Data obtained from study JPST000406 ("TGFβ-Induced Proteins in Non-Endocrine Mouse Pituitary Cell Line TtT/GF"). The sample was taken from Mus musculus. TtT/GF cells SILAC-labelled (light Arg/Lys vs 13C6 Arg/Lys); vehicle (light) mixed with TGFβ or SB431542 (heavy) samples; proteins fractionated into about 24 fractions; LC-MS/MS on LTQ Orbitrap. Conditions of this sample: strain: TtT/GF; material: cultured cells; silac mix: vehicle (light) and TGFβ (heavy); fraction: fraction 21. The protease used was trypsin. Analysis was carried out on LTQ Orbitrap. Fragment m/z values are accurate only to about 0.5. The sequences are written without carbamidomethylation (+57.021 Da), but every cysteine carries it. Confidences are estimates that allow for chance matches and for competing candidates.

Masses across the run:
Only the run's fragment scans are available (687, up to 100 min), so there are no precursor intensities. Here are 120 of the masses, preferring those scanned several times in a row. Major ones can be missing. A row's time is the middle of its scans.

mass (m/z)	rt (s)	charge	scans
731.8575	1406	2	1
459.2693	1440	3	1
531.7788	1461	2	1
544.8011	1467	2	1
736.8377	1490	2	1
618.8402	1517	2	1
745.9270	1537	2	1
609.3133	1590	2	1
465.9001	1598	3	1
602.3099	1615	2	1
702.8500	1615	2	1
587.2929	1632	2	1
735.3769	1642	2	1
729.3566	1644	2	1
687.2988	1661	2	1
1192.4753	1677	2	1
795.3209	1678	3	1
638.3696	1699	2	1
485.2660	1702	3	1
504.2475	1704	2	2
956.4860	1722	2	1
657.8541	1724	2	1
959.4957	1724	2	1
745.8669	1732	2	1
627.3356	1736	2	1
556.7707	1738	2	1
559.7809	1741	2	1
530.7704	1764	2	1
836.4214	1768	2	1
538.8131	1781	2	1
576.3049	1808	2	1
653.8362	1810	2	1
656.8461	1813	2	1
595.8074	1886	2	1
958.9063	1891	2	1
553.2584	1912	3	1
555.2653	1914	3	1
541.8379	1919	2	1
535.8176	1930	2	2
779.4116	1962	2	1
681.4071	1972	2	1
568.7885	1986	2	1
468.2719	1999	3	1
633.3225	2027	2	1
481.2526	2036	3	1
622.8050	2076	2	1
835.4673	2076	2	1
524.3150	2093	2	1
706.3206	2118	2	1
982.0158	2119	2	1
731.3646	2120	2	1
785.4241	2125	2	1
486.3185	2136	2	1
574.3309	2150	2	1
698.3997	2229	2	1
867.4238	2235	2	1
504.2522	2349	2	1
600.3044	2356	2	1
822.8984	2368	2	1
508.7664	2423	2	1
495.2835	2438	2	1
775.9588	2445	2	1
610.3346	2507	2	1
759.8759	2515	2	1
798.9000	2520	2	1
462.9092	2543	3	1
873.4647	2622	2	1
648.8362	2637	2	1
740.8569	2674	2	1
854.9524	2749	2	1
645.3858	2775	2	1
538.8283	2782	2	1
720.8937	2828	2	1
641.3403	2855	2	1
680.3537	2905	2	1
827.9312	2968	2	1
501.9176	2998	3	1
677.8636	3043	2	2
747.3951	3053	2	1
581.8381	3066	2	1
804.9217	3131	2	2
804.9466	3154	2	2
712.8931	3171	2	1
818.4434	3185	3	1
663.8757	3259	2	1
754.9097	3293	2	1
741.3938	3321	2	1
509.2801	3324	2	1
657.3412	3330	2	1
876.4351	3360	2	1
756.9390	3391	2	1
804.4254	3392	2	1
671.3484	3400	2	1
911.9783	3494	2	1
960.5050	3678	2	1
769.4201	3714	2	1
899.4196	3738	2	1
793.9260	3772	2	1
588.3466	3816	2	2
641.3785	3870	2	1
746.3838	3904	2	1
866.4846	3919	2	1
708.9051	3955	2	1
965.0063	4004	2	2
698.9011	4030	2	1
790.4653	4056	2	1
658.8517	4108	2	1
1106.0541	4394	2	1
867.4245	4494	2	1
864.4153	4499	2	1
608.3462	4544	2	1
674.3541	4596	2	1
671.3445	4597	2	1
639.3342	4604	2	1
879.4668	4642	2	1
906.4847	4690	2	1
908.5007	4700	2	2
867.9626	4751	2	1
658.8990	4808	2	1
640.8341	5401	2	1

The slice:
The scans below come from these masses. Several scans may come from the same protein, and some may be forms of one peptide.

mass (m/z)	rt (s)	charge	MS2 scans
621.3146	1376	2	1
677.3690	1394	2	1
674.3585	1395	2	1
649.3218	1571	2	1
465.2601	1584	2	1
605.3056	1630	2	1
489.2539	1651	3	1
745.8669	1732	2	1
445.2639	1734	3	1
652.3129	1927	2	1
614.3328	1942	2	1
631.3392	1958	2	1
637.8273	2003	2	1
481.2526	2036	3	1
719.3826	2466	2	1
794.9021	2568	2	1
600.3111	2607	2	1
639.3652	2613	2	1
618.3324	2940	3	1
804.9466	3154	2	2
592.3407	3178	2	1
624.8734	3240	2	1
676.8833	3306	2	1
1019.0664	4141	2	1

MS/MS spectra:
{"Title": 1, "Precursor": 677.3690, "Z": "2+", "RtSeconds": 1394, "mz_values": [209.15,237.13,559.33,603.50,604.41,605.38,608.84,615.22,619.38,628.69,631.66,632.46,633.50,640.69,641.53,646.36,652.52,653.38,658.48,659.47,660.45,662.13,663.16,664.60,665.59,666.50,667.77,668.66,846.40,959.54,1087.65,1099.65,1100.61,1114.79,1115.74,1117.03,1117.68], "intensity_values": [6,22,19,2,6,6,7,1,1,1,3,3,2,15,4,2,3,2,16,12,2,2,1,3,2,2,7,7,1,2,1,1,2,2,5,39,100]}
Top candidate: HVPGGGNVQIQNK[Label:13C(6)] (prob. 0.99)
Source protein: Microtubule-associated protein 4 (Map4, P27546)
Fragment matches:
209.15,a2
237.13,b2
559.33,y11 2+
608.84,y12 2+
668.66,precursor-H2O 2+
846.40,b9
959.54,b10
1117.68,y11

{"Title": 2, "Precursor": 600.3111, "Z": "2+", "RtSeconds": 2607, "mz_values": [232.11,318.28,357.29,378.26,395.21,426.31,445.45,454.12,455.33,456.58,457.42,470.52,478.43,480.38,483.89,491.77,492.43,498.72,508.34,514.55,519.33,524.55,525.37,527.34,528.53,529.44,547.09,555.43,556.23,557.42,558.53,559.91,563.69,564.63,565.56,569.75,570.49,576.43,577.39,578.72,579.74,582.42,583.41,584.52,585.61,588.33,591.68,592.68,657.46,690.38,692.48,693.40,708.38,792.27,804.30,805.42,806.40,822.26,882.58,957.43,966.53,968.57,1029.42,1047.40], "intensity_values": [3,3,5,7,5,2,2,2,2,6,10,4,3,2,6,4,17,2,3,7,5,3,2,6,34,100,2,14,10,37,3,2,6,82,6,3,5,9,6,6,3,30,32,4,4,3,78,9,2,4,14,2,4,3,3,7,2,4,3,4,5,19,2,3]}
Top candidate: ACYLSINPQK[Label:13C(6)] (prob. 0.99)
Source protein: Beta-centractin (Actr1b, Q8R5C5) (or a close relative)
Fragment matches:
232.11,b2
378.26,y3
395.21,b3
480.38,a4
492.43,y4
508.34,b4
564.63,y9 2+
588.33,y5-NH3
591.68,precursor-H2O 2+
690.38,b6-H2O
692.48,y6
693.40,y6 M+1
708.38,b6
804.30,b7-H2O
822.26,b7
968.57,y8
1029.42,b9-H2O
1047.40,b9

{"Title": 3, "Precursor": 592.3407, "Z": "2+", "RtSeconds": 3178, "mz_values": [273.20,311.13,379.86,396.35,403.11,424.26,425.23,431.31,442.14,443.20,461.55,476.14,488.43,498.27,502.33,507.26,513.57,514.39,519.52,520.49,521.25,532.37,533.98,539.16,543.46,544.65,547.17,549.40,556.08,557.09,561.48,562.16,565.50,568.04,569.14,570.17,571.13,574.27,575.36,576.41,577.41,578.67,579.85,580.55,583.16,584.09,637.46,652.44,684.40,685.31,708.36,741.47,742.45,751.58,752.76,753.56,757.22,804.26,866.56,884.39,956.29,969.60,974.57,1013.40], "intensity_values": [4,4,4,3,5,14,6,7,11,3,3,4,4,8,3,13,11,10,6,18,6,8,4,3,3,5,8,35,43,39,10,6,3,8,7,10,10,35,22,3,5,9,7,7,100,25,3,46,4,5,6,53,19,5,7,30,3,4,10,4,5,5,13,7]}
Top candidate: VAFITGGGTGLGK[Label:13C(6)] (prob. 0.99)
Source protein: 2,4-dienoyl-CoA reductase [(3E)-enoyl-CoA-producing], mitochondrial (Decr1, Q9CQ62)
Fragment matches:
431.31,b4
507.26,y11 2+
532.37,b5
577.41,y7-H2O
583.16,precursor-H2O 2+
652.44,y8
753.56,y9
866.56,y10
974.57,b11

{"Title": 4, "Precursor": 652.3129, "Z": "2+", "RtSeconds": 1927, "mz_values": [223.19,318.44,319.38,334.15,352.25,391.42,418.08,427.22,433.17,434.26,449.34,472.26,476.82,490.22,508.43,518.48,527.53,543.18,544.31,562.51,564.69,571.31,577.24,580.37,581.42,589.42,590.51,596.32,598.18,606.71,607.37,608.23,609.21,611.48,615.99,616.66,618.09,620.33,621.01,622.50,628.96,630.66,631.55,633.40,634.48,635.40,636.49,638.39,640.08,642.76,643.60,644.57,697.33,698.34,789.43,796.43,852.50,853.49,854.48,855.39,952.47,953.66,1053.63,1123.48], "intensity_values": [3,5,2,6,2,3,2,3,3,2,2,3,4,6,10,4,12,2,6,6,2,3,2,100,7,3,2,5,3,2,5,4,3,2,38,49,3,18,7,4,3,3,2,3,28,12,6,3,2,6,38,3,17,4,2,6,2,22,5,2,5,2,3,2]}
Top candidate: SYTVGVTM[Oxidation]MHR[Label:13C(6)] (prob. 0.95)
Source protein: Serpin H1 (Serpinh1, P19324)
Fragment matches:
223.19,a2
334.15,b3-H2O
352.25,b3
427.22,y7 2+
433.17,b4-H2O
449.34,y3
476.82,y8 2+
490.22,b5-H2O
508.43,b5
527.53,y9 2+
589.42,b6-H2O
596.32,y4
607.37,b6
643.60,precursor-H2O 2+
697.33,y5
698.34,y5 M+1
796.43,y6
853.49,y7
854.48,y7 M+1
855.39,b8
952.47,y8
953.66,y8 M+1
1053.63,y9
1123.48,b10

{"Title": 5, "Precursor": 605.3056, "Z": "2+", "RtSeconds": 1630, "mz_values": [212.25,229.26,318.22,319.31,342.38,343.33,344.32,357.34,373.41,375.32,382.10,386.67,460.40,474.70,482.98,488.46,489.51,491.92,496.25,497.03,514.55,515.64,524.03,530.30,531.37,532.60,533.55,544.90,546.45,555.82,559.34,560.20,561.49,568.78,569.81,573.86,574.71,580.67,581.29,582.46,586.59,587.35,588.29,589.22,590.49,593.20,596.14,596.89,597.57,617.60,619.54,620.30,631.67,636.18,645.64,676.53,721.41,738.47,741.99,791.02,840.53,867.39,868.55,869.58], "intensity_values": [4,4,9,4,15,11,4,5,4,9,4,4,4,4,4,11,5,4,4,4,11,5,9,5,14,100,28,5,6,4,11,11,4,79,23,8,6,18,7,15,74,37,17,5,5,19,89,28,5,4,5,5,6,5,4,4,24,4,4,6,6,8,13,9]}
Top candidate: NNLFTSSAGHR[Label:13C(6)] (prob. 0.99)
Source protein: Collagen alpha-3(VI) chain (Col6a3, E9PWQ3)
Fragment matches:
212.25,b2-NH3
229.26,b2
318.22,y2
342.38,b3
357.34,y3-H2O
375.32,y3
590.49,b5
596.14,precursor-H2O 2+
721.41,y7
868.55,y8
869.58,y8 M+1

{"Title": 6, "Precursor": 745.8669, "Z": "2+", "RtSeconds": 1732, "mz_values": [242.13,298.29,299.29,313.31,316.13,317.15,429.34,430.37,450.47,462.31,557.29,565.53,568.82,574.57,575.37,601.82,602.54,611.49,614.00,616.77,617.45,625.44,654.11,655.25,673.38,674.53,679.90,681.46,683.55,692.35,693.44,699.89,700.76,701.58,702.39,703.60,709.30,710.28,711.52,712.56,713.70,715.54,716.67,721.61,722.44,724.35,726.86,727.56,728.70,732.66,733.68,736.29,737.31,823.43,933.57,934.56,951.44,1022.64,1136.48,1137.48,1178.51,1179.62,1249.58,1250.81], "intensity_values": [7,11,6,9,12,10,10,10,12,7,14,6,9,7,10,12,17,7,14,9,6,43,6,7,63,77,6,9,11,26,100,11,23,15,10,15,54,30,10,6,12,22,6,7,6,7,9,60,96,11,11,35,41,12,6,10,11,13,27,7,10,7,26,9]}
Top candidate: LQINAQNCVHCK[Label:13C(6)] (prob. 0.99)
Source protein: Electron transfer flavoprotein-ubiquinone oxidoreductase, mitochondrial (Etfdh, Q921G7)
Fragment matches:
242.13,b2
313.31,y2
568.82,y9 2+
625.44,y10 2+
692.35,y5-NH3
709.30,y5
710.28,y5 M+1
737.31,precursor-H2O 2+
823.43,y6
951.44,y7
1136.48,y9
1137.48,y9 M+1
1178.51,b10
1179.62,b10 M+1
1249.58,y10

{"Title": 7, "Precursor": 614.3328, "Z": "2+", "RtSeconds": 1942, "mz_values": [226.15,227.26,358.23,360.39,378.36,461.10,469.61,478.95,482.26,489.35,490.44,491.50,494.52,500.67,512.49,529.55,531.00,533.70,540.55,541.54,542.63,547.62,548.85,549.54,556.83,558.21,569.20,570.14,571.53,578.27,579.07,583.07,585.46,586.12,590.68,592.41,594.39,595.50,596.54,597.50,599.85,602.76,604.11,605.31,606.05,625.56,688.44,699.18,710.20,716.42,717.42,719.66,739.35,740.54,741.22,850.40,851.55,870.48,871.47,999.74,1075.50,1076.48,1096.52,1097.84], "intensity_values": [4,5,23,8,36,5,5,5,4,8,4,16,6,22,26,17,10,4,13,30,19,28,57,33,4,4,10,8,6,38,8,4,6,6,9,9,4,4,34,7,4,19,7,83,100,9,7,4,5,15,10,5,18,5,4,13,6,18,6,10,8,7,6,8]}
Top candidate: MPEMNIK[Label:13C(6)]PQK[Label:13C(6)] (prob. 0.99)
Source protein: AHNAK nucleoprotein (Ahnak, E9Q616)
Fragment matches:
358.23,b3
360.39,y3-H2O
378.36,y3
489.35,b4
491.50,y8-H2O 2+
494.52,y4-H2O
500.67,y8 2+
512.49,y4
548.85,y9 2+
605.31,precursor-H2O 2+
625.56,y5
688.44,a6
716.42,b6
739.35,y6
740.54,y6 M+1
850.40,b7
851.55,b7 M+1
870.48,y7
871.47,y7 M+1
999.74,y8
1075.50,b9
1076.48,b9 M+1

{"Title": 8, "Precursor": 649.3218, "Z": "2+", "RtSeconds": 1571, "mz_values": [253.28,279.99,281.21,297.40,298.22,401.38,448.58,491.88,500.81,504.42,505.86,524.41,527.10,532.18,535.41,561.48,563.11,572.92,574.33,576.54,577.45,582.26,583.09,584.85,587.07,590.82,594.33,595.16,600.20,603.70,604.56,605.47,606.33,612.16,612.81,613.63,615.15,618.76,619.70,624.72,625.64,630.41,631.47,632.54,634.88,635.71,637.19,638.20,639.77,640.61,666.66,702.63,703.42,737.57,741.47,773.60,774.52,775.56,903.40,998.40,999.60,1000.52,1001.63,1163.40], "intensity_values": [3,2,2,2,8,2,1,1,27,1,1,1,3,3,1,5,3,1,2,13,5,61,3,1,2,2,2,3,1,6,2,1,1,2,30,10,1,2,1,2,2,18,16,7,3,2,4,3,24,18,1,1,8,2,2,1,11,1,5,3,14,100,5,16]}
Top candidate: K[Label:13C(6)]YPEAAACYGR[Label:13C(6)] (prob. 0.99)
Source protein: E3 ubiquitin-protein ligase CHIP (Stub1, Q9WUD1)
Fragment matches:
298.22,b2
500.81,y9 2+
561.48,y4
582.26,y10 2+
703.42,y6
774.52,y7
775.56,y7 M+1
903.40,y8
1000.52,y9
1001.63,y9 M+1
1163.40,y10

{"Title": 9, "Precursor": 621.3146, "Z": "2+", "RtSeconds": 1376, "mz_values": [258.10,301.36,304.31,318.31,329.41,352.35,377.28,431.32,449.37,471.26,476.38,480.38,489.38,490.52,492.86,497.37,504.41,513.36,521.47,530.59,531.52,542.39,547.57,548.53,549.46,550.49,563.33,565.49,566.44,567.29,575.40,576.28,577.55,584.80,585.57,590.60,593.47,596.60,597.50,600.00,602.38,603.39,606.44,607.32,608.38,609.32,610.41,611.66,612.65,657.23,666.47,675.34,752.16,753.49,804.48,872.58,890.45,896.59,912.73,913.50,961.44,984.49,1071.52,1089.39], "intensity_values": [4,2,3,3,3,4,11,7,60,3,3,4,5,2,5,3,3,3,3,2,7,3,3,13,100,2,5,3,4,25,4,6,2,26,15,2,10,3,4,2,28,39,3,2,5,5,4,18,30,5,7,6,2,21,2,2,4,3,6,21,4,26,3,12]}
Top candidate: TGVACSVSQAQK[Label:13C(6)] (prob. 0.99)
Source protein: Large ribosomal subunit protein uL6 (Rpl9, P51410)
Fragment matches:
258.10,b3
352.35,y3
377.28,y7 2+
471.26,b5-H2O
480.38,y4
489.38,b5
567.29,y5
576.28,b6
612.65,precursor-H2O 2+
657.23,b7-H2O
666.47,y6
675.34,b7
753.49,y7
890.45,b9
913.50,y8
961.44,b10
984.49,y9
1071.52,b11-H2O
1089.39,b11

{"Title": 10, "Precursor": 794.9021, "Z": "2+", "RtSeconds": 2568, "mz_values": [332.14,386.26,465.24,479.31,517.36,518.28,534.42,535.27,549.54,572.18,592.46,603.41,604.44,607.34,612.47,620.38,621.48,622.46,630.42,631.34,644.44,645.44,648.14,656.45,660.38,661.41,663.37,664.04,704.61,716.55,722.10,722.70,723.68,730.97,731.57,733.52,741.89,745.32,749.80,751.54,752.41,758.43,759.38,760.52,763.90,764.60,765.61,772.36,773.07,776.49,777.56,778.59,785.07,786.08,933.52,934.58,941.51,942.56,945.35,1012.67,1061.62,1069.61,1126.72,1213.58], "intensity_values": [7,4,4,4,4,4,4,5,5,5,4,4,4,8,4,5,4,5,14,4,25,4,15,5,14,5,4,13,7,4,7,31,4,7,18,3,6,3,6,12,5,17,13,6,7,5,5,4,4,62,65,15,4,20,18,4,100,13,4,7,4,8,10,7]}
Top candidate: MMLSGGAPLSPQTHR[Label:13C(6)] (prob. 0.99)
Source protein: Long-chain-fatty-acid--CoA ligase 4 (Acsl4, Q9QUJ7)
Fragment matches:
620.38,a7
630.42,b7-H2O
631.34,b7-H2O M+1
644.44,y5
645.44,y5 M+1
648.14,b7
664.04,y13 2+
731.57,y6
745.32,b8
786.08,precursor-H2O 2+
941.51,y8
942.56,y8 M+1
945.35,b10
1012.67,y9
1069.61,y10
1126.72,y11
1213.58,y12

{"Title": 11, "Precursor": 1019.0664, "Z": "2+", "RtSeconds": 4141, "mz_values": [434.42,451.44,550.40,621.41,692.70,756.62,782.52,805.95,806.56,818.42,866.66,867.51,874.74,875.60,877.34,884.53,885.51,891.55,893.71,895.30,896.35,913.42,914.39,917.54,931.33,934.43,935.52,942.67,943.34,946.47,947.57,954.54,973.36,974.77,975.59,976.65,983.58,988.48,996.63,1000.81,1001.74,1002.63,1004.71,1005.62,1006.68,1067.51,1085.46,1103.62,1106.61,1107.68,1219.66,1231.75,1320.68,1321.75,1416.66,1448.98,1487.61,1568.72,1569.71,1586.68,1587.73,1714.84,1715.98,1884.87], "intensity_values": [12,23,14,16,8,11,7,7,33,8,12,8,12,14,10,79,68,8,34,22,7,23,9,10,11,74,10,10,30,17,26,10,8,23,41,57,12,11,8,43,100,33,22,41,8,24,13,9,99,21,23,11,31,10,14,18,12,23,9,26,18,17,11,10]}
Top candidate: TSSVTLQTITAQNAAVQAVK[Label:13C(6)] (prob. 0.99)
Source protein: MICOS complex subunit Mic60 (Immt, Q8CAQ8)
Fragment matches:
451.44,y4
550.40,y5
621.41,y6
806.56,y8
818.42,b8
913.42,b9-H2O
917.54,y9-NH3
931.33,b9
934.43,y9
935.52,y9 M+1
988.48,y10-NH3
1005.62,y10
1006.68,y10 M+1
1085.46,b11-H2O
1103.62,b11
1106.61,y11
1107.68,y11 M+1
1219.66,y12
1231.75,b12
1320.68,y13
1321.75,y13 M+1
1416.66,b14
1448.98,y14
1487.61,b15
1568.72,b16-H2O
1569.71,b16-H2O M+1
1586.68,b16
1587.73,b16 M+1
1714.84,b17
1715.98,b17 M+1
1884.87,b19

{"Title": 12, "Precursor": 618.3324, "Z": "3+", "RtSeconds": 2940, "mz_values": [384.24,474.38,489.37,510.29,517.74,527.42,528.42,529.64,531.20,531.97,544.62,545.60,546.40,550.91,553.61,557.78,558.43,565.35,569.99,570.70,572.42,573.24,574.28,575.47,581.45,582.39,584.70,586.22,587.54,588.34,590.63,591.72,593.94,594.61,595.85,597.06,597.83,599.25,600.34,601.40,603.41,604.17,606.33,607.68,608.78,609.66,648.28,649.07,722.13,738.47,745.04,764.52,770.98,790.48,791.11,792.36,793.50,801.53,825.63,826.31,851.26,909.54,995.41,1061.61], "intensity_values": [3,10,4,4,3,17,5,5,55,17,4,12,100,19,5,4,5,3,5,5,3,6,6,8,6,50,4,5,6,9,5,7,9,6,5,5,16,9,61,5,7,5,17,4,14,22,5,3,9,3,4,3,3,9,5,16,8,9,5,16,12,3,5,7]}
Top candidate: TTAHFPHPPQCTLLVK[Label:13C(6)] (prob. 0.99)
Source protein: ER membrane protein complex subunit 1 (Emc1, Q8C7X2)
Fragment matches:
527.42,y13 3+
531.20,y9 2+
557.78,b10 2+
722.13,y12 2+
745.04,b13 2+
790.48,y13 2+
792.36,b7
793.50,b7 M+1
801.53,b14 2+
826.31,y14 2+
851.26,b15 2+
1061.61,y9

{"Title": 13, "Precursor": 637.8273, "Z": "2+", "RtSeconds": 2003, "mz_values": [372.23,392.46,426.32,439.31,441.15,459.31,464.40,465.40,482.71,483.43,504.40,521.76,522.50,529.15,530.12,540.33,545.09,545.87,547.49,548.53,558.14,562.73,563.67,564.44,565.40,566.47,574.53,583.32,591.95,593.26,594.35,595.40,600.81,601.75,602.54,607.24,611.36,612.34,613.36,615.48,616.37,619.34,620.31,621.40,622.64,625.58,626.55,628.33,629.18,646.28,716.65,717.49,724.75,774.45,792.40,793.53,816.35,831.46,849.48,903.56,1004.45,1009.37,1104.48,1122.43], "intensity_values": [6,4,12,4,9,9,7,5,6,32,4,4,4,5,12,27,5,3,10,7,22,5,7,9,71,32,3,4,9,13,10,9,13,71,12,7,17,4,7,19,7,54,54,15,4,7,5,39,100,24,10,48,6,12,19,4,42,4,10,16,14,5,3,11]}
Top candidate: AAQTSVAYGCIK[Label:13C(6)] (prob. 0.99)
Source protein: Arginine--tRNA ligase, cytoplasmic (Rars1, Q9D0I9)
Fragment matches:
372.23,b4
426.32,y3
441.15,b5-H2O
459.31,b5
483.43,y4
540.33,b6-H2O
558.14,b6
611.36,b7-H2O
646.28,y5
717.49,y6
774.45,b8-H2O
792.40,b8
793.53,b8 M+1
816.35,y7
831.46,b9-H2O
849.48,b9
903.56,y8
1004.45,y9
1009.37,b10
1104.48,b11-H2O
1122.43,b11

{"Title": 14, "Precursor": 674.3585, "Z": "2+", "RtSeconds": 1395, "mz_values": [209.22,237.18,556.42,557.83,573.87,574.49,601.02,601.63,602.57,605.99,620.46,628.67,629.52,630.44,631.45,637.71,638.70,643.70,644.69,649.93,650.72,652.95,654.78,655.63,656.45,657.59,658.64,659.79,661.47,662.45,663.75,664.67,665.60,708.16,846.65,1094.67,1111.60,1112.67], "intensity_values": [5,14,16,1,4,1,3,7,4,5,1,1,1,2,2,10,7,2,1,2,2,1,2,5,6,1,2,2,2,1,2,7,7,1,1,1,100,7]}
Against scan 1, this peptide measures about 6.02 Da lighter. Shared peaks include scan 1's b2. Moved by the same mass, divided by the ion's charge: scan 1's y11 to 1111.60, y11 2+ to 556.42, y12 2+ to 605.99.
Top candidate: HVPGGGNVQIQNK (prob. 0.90)
Source protein: Microtubule-associated protein 4 (Map4, P27546)
Fragment matches:
209.22,a2
237.18,b2
556.42,y11 2+
605.99,y12 2+
630.44,y5
1111.60,y11
1112.67,y11 M+1

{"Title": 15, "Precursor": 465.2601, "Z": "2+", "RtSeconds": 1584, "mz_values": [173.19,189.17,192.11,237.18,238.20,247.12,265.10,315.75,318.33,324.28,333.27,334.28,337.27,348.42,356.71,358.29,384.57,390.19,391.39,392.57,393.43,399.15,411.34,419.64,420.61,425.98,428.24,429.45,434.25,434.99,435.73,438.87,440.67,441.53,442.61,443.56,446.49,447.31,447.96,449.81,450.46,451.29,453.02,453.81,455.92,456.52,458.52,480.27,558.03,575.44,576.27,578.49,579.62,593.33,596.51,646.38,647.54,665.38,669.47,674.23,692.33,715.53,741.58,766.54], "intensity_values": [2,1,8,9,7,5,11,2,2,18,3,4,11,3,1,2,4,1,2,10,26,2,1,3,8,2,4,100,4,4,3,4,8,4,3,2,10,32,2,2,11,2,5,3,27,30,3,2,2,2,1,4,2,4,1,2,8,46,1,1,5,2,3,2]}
Top candidate: YTSQIVGR[Label:13C(6)] (prob. 0.99)
Source protein: COP9 signalosome complex subunit 3 (Cops3, O88543)
Fragment matches:
237.18,a2
247.12,b2-H2O
265.10,b2
324.28,a3
334.28,b3-H2O
337.27,y3
450.46,y4
451.29,y4 M+1
456.52,precursor-H2O 2+
480.27,b4
578.49,y5
579.62,y5 M+1
593.33,b5
665.38,y6
692.33,b6
766.54,y7

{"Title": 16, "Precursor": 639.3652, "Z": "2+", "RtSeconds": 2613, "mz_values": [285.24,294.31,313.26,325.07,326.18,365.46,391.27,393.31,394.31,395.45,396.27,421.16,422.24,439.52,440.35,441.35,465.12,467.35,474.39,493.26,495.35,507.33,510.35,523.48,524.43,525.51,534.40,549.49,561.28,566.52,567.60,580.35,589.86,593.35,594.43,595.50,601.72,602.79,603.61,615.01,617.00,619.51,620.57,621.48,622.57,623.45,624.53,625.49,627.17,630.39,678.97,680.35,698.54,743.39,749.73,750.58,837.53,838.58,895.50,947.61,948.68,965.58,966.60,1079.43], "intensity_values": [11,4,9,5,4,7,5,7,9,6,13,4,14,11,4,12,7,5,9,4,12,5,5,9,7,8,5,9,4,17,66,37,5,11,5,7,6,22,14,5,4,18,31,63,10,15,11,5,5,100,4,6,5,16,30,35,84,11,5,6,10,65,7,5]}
Top candidate: VGGVQSLGGTGALR[Label:13C(6)] (prob. 0.99)
Source protein: Aspartate aminotransferase, cytoplasmic (Got1, P05201)
Fragment matches:
285.24,a4
294.31,y2
313.26,b4
422.24,y4
441.35,b5
474.39,y10-H2O 2+
510.35,b6-H2O
523.48,y5
580.35,y6
589.86,y13 2+
623.45,b7-H2O
630.39,precursor-H2O 2+
680.35,b8-H2O
698.54,b8
750.58,y8
837.53,y9
838.58,y9 M+1
895.50,b11-H2O
947.61,y10-H2O
965.58,y10

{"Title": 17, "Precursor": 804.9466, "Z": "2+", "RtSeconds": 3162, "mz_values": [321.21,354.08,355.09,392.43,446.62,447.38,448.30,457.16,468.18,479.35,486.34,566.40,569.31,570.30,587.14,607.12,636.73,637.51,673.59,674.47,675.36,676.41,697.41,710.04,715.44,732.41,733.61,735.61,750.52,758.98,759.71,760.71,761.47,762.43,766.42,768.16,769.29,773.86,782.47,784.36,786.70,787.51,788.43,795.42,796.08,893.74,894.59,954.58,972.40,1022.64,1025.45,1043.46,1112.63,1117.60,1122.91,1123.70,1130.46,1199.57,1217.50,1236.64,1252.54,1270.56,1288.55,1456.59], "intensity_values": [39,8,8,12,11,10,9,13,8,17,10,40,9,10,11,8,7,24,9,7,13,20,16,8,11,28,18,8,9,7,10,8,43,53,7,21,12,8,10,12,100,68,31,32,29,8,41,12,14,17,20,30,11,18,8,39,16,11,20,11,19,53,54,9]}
Top candidate: ATSLLTQSGLASSAPAK[Label:13C(6)] (prob. 0.99)
Source protein: Ribosomal L1 domain-containing protein 1 (Rsl1d1, Q8BVY0)
Fragment matches:
321.21,y3
355.09,b4-H2O
392.43,y4
468.18,b5-H2O
479.35,y5
486.34,b5
566.40,y6
569.31,b6-H2O
637.51,y7
675.36,y14 2+
697.41,b7-H2O
710.04,y15-H2O 2+
715.44,b7
732.41,y8-H2O
750.52,y8
784.36,b8-H2O
796.08,precursor-H2O 2+
894.59,y10
954.58,b10-H2O
1022.64,y11
1043.46,b11
1112.63,b12-H2O
1123.70,y12
1199.57,b13-H2O
1217.50,b13
1236.64,y13
1288.55,b14

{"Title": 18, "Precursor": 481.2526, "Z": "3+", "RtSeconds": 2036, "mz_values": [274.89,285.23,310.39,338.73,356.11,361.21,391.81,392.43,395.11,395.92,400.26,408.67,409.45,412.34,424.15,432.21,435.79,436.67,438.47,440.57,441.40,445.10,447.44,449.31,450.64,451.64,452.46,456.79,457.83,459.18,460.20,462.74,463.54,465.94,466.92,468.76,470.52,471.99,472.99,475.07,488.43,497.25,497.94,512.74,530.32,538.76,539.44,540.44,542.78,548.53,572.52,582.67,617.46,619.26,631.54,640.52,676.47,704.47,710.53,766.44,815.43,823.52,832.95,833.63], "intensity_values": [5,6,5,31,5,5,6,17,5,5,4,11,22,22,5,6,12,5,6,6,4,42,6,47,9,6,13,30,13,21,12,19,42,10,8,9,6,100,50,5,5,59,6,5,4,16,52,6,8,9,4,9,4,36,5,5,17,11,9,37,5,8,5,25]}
Top candidate: R[Label:13C(6)]GNDVAFHFNPR[Label:13C(6)] (prob. 0.99)
Source protein: Galectin-3 (Lgals3, P16110)
Fragment matches:
310.39,b6 2+
338.73,y5 2+
392.43,y3
412.34,y6 2+
449.31,b4
452.46,b8 2+
497.25,y8 2+
530.32,b5-H2O
539.44,y4
540.44,y4 M+1
619.26,b6
640.52,y11 2+
676.47,y5
766.44,b7
823.52,y6

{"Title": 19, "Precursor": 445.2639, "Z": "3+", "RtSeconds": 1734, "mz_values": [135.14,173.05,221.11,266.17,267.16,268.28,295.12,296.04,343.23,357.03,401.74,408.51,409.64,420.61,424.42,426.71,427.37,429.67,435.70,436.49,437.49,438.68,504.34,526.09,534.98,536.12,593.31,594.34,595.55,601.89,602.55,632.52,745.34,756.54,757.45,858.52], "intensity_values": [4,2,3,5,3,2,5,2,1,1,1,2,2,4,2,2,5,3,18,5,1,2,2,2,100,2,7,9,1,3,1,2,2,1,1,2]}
Top candidate: MK[Label:13C(6)]PILLQGHER[Label:13C(6)] (prob. 0.99)
Source protein: Eukaryotic translation initiation factor 3 subunit I (Eif3i, Q9QZD9)
Fragment matches:
266.17,b2
295.12,b5 2+
429.67,y7 2+
435.70,b8-H2O 2+ or b8-NH3 2+
504.34,y4
526.09,y9-H2O 2+
534.98,y9 2+
601.89,y10 2+
858.52,y7

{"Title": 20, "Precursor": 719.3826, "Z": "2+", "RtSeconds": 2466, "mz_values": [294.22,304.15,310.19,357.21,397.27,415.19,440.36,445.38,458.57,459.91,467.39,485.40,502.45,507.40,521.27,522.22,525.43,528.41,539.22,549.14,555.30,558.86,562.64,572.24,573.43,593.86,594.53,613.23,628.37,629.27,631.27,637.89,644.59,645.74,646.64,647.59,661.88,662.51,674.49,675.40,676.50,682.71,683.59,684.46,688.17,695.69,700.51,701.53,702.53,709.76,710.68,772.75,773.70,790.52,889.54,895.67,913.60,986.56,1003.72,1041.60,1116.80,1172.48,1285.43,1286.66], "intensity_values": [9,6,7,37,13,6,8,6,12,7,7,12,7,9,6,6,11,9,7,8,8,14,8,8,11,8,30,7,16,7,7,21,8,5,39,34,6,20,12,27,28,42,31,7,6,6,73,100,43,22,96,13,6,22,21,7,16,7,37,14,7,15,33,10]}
Top candidate: YSALNVQHQMLK[Label:13C(6)] (prob. 0.99)
Source protein: Golgi integral membrane protein 4 (Golim4, Q8BXA1)
Fragment matches:
294.22,a3
304.15,b3-H2O
397.27,y3
445.38,y7 2+
502.45,y8 2+
507.40,y4-H2O
525.43,y4
549.14,b5
558.86,y9 2+
594.53,y10 2+
631.27,b6-NH3
637.89,y11 2+
662.51,y5
710.68,precursor-H2O 2+
790.52,y6
889.54,y7
895.67,b8-H2O
913.60,b8
986.56,y8-NH3
1003.72,y8
1041.60,b9
1116.80,y9
1172.48,b10

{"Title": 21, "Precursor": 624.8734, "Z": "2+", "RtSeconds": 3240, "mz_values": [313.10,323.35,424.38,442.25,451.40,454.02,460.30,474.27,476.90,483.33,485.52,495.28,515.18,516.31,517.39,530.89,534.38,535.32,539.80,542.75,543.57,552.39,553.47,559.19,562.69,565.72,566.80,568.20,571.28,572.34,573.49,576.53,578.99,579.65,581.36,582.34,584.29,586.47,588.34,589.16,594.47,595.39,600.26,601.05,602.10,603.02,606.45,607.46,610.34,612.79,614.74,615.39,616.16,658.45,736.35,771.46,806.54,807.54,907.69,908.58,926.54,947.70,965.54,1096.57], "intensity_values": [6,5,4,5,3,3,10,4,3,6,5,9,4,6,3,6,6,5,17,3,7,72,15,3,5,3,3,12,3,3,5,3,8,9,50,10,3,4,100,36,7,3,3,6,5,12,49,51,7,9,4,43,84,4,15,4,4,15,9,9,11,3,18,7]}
Top candidate: LGLGTAYIHGIK[Label:13C(6)] (prob. 0.99)
Source protein: Dolichol-phosphate mannosyltransferase subunit 1 (Dpm1, O70152)
Fragment matches:
424.38,b5-H2O
442.25,b5
460.30,y4
495.28,b6-H2O
539.80,y10 2+ or b11-H2O 2+
568.20,y11 2+
573.49,y5
616.16,precursor-H2O 2+
658.45,b7-H2O
736.35,y6
771.46,b8-H2O
807.54,y7
908.58,y8
926.54,b9
965.54,y9
1096.57,b11

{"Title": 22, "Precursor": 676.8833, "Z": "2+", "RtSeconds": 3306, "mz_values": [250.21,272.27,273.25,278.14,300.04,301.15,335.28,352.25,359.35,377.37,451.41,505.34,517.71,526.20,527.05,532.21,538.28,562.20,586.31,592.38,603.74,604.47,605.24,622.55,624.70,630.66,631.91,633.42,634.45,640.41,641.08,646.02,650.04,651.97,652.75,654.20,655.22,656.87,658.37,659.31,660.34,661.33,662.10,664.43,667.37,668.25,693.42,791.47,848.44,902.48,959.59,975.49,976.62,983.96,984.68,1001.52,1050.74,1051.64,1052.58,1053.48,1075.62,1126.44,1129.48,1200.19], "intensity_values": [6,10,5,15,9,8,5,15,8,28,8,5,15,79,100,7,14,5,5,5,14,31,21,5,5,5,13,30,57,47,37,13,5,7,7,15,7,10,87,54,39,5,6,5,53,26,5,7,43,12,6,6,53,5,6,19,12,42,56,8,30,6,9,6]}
Top candidate: NYVQGINLVQAK[Label:13C(6)] (prob. 0.99)
Source protein: Large ribosomal subunit protein bL12m (Mrpl12, Q9DB15)
Fragment matches:
250.21,a2
278.14,b2
335.28,y3-NH3
352.25,y3
377.37,b3
451.41,y4
505.34,b4
538.28,y10 2+
562.20,b5
658.37,b6-NH3
791.47,y7
848.44,y8
902.48,b8
959.59,y9-NH3
976.62,y9
984.68,b9-NH3
1001.52,b9
1075.62,y10
1129.48,b10

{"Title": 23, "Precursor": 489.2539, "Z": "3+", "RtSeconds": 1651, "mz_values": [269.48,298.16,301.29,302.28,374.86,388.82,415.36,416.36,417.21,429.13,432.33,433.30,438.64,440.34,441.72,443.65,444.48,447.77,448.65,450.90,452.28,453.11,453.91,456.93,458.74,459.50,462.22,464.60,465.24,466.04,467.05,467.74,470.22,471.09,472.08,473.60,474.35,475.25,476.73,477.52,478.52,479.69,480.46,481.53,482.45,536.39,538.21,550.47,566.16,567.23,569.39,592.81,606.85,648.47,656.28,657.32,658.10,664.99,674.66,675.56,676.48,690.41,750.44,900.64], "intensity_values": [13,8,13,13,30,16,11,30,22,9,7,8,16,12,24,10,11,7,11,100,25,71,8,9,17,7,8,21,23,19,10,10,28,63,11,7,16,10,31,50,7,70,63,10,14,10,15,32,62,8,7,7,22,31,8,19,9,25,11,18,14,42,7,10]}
Top candidate: HCMHPLSVHLTK[Label:13C(6)] (prob. 0.99)
Source protein: Latent-transforming growth factor beta-binding protein 1 (Ltbp1, Q8CG19)
Fragment matches:
298.16,b2
388.82,b6 2+
429.13,b3
432.33,b7 2+
450.90,y8 2+
550.47,b9 2+
566.16,b4
567.23,b4 M+1
606.85,b10 2+
648.47,b11-H2O 2+
657.32,b11 2+
664.99,y11 2+
690.41,y6
900.64,y8

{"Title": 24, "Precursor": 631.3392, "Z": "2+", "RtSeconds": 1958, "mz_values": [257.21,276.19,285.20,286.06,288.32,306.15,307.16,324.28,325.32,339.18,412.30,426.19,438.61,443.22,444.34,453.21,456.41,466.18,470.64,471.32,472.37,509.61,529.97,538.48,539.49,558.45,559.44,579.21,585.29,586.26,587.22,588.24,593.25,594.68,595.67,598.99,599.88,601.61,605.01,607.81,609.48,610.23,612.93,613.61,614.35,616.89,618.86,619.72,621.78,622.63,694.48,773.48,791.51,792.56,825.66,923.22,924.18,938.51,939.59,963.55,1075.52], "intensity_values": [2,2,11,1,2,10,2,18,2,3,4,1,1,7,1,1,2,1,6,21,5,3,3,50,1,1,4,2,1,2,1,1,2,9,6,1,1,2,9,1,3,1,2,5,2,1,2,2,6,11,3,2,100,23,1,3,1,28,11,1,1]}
Top candidate: SVHFPGQAVGTR[Label:13C(6)] (prob. 0.99)
Source protein: Glutamine--fructose-6-phosphate aminotransferase [isomerizing] 1 (Gfpt1, P47856)
Fragment matches:
306.15,b3-H2O
324.28,b3
339.18,y3
443.22,a4
471.32,b4
472.37,b4 M+1
509.61,y5
538.48,y10 2+
622.63,precursor-H2O 2+
694.48,y7
791.51,y8
792.56,y8 M+1
938.51,y9
939.59,y9 M+1

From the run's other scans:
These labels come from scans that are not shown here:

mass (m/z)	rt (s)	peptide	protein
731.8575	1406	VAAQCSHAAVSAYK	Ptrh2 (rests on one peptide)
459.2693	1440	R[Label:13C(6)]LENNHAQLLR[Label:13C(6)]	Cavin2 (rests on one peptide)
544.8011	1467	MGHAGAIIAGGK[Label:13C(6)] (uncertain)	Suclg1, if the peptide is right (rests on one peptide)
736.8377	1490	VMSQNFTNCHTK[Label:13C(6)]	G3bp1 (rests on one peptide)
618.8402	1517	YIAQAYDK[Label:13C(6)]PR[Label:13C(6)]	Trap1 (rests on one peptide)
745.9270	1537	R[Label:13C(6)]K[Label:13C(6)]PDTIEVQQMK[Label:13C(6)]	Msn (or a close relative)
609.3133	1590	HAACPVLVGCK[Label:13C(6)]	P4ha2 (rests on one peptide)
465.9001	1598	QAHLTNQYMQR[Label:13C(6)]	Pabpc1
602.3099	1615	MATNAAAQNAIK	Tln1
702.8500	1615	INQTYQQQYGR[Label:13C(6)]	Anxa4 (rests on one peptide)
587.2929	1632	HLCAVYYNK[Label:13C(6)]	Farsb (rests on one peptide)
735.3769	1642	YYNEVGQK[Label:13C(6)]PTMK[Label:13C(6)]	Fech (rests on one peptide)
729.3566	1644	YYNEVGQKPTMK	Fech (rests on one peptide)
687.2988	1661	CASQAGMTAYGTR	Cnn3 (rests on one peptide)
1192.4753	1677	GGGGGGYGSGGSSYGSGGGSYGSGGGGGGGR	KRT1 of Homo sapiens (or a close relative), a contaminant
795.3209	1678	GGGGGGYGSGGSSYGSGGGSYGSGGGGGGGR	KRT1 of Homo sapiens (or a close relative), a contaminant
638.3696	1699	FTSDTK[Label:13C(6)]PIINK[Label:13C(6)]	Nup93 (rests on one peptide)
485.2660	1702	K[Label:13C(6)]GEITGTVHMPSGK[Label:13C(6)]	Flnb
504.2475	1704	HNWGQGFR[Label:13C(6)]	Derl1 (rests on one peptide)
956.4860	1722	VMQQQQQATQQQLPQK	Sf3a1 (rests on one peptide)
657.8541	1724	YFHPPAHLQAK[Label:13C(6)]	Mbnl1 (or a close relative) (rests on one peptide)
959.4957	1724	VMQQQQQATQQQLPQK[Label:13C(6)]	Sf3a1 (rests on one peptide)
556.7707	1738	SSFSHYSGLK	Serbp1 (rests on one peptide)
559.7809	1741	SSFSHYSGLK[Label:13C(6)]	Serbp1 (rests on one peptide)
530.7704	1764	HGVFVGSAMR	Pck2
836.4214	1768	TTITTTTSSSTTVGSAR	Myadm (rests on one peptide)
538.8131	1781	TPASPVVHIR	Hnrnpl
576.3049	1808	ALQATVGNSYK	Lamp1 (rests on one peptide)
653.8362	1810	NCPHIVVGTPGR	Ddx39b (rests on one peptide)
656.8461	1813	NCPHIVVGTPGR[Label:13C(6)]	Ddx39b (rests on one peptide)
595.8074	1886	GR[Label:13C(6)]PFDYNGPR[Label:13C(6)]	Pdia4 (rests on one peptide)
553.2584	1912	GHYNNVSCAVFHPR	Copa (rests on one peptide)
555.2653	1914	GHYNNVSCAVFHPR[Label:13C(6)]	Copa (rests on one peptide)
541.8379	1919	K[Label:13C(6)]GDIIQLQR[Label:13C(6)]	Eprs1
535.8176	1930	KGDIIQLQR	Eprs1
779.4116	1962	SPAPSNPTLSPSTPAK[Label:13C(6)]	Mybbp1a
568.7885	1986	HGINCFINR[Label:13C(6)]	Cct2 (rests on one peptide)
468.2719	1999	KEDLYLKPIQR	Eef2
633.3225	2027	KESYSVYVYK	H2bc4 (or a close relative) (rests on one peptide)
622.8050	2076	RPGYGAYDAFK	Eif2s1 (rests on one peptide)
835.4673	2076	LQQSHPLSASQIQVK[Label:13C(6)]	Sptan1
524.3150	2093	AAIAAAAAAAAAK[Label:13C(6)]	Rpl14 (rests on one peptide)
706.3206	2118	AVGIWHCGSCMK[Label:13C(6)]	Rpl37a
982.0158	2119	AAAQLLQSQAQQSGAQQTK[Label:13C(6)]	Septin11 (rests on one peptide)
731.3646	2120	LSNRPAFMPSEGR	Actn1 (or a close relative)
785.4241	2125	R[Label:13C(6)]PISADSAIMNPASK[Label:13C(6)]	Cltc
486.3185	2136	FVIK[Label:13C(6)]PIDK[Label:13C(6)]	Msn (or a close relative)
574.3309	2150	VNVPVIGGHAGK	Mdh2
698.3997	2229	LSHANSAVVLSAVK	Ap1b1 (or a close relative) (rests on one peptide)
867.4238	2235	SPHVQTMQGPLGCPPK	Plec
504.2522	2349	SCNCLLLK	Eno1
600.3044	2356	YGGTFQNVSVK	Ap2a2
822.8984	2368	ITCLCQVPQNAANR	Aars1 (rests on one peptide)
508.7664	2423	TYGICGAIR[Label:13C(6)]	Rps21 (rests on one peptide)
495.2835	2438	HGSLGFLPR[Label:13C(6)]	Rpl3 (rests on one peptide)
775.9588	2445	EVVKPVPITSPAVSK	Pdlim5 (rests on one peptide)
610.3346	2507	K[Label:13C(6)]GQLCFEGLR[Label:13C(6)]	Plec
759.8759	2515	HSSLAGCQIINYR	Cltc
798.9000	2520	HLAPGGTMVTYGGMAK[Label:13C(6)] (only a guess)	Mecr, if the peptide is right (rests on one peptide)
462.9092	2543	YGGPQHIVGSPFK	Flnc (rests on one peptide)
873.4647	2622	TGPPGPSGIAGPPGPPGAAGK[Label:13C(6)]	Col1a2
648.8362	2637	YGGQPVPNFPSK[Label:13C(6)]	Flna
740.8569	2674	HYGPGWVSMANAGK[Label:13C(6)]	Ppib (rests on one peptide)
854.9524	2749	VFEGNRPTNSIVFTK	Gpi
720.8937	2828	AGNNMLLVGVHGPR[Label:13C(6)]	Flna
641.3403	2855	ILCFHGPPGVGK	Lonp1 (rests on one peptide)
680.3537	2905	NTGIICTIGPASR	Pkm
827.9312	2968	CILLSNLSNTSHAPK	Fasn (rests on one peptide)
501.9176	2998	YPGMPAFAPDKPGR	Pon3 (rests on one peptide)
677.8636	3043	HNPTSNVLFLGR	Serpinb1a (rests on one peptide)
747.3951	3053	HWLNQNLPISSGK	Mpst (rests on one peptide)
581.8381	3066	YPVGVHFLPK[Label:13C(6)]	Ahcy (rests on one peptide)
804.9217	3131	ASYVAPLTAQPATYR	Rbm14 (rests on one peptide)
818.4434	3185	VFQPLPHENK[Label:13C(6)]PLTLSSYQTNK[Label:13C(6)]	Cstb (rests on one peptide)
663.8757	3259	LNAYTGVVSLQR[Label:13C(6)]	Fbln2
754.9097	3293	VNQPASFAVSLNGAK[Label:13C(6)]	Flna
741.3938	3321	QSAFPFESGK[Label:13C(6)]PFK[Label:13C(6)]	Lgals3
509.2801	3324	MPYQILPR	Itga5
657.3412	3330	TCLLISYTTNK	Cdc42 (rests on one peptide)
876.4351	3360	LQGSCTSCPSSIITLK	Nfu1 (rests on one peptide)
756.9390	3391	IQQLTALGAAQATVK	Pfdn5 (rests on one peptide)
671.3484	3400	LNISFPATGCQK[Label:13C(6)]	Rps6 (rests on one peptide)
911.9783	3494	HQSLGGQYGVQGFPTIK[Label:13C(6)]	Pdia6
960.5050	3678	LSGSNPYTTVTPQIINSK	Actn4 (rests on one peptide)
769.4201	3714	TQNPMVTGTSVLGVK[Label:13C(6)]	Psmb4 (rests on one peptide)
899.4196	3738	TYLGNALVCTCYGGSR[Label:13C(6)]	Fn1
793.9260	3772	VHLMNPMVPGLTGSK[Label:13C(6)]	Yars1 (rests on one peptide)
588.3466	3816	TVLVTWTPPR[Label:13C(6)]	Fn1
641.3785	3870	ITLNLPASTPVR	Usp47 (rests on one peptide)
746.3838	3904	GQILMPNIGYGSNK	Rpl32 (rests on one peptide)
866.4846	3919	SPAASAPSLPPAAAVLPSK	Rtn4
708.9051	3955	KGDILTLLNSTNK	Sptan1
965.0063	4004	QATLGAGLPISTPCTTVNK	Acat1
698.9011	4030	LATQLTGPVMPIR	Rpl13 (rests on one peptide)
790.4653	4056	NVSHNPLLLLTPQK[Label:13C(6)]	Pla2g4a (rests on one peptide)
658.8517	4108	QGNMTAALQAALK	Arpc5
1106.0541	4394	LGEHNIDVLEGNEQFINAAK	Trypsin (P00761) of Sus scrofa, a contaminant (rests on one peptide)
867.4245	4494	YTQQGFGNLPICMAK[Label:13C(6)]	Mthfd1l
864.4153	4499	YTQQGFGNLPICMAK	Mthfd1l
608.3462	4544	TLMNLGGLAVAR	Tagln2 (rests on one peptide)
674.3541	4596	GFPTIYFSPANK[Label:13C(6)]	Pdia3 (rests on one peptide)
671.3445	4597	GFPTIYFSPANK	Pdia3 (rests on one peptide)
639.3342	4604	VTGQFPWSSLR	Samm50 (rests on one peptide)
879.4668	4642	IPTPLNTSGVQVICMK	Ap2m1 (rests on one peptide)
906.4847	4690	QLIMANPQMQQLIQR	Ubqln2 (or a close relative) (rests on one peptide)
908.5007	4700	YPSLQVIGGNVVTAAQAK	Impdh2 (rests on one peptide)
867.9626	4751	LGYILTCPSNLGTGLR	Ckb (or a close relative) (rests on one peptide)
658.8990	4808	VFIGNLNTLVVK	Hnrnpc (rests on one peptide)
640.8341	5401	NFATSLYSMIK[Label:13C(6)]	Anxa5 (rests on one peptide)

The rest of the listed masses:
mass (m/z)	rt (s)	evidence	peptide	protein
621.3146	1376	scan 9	TGVACSVSQAQK[Label:13C(6)]	Rpl9
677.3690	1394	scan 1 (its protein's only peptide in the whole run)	HVPGGGNVQIQNK[Label:13C(6)]	Map4 (rests on one peptide)
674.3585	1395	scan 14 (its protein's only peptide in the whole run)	HVPGGGNVQIQNK	Map4 (rests on one peptide)
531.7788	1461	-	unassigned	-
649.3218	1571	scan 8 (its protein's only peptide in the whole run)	K[Label:13C(6)]YPEAAACYGR[Label:13C(6)]	Stub1 (rests on one peptide)
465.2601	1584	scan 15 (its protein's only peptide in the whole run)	YTSQIVGR[Label:13C(6)]	Cops3 (rests on one peptide)
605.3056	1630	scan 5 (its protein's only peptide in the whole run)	NNLFTSSAGHR[Label:13C(6)]	Col6a3 (rests on one peptide)
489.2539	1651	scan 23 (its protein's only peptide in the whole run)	HCMHPLSVHLTK[Label:13C(6)]	Ltbp1 (rests on one peptide)
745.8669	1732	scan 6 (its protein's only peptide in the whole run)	LQINAQNCVHCK[Label:13C(6)]	Etfdh (rests on one peptide)
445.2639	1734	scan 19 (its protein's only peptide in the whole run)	MK[Label:13C(6)]PILLQGHER[Label:13C(6)]	Eif3i (rests on one peptide)
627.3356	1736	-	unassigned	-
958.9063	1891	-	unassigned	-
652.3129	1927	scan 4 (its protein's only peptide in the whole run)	SYTVGVTM[Oxidation]MHR[Label:13C(6)]	Serpinh1 (rests on one peptide)
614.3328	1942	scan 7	MPEMNIK[Label:13C(6)]PQK[Label:13C(6)]	Ahnak
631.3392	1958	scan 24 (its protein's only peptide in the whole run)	SVHFPGQAVGTR[Label:13C(6)]	Gfpt1 (rests on one peptide)
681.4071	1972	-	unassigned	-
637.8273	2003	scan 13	AAQTSVAYGCIK[Label:13C(6)]	Rars1
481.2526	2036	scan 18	R[Label:13C(6)]GNDVAFHFNPR[Label:13C(6)]	Lgals3
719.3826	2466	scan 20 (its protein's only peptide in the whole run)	YSALNVQHQMLK[Label:13C(6)]	Golim4 (rests on one peptide)
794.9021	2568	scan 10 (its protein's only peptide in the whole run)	MMLSGGAPLSPQTHR[Label:13C(6)]	Acsl4 (rests on one peptide)
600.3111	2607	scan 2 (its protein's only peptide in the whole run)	ACYLSINPQK[Label:13C(6)]	Actr1b (or a close relative) (rests on one peptide)
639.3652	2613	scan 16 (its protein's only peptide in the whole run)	VGGVQSLGGTGALR[Label:13C(6)]	Got1 (rests on one peptide)
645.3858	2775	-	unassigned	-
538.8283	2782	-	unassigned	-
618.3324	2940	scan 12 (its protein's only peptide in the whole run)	TTAHFPHPPQCTLLVK[Label:13C(6)]	Emc1 (rests on one peptide)
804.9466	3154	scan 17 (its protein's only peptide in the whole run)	ATSLLTQSGLASSAPAK[Label:13C(6)]	Rsl1d1 (rests on one peptide)
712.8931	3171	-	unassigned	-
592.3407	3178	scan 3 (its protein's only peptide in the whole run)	VAFITGGGTGLGK[Label:13C(6)]	Decr1 (rests on one peptide)
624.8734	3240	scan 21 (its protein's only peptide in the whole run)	LGLGTAYIHGIK[Label:13C(6)]	Dpm1 (rests on one peptide)
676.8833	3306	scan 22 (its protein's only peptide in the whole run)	NYVQGINLVQAK[Label:13C(6)]	Mrpl12 (rests on one peptide)
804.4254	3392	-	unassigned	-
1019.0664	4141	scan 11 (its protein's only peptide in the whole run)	TSSVTLQTITAQNAAVQAVK[Label:13C(6)]	Immt (rests on one peptide)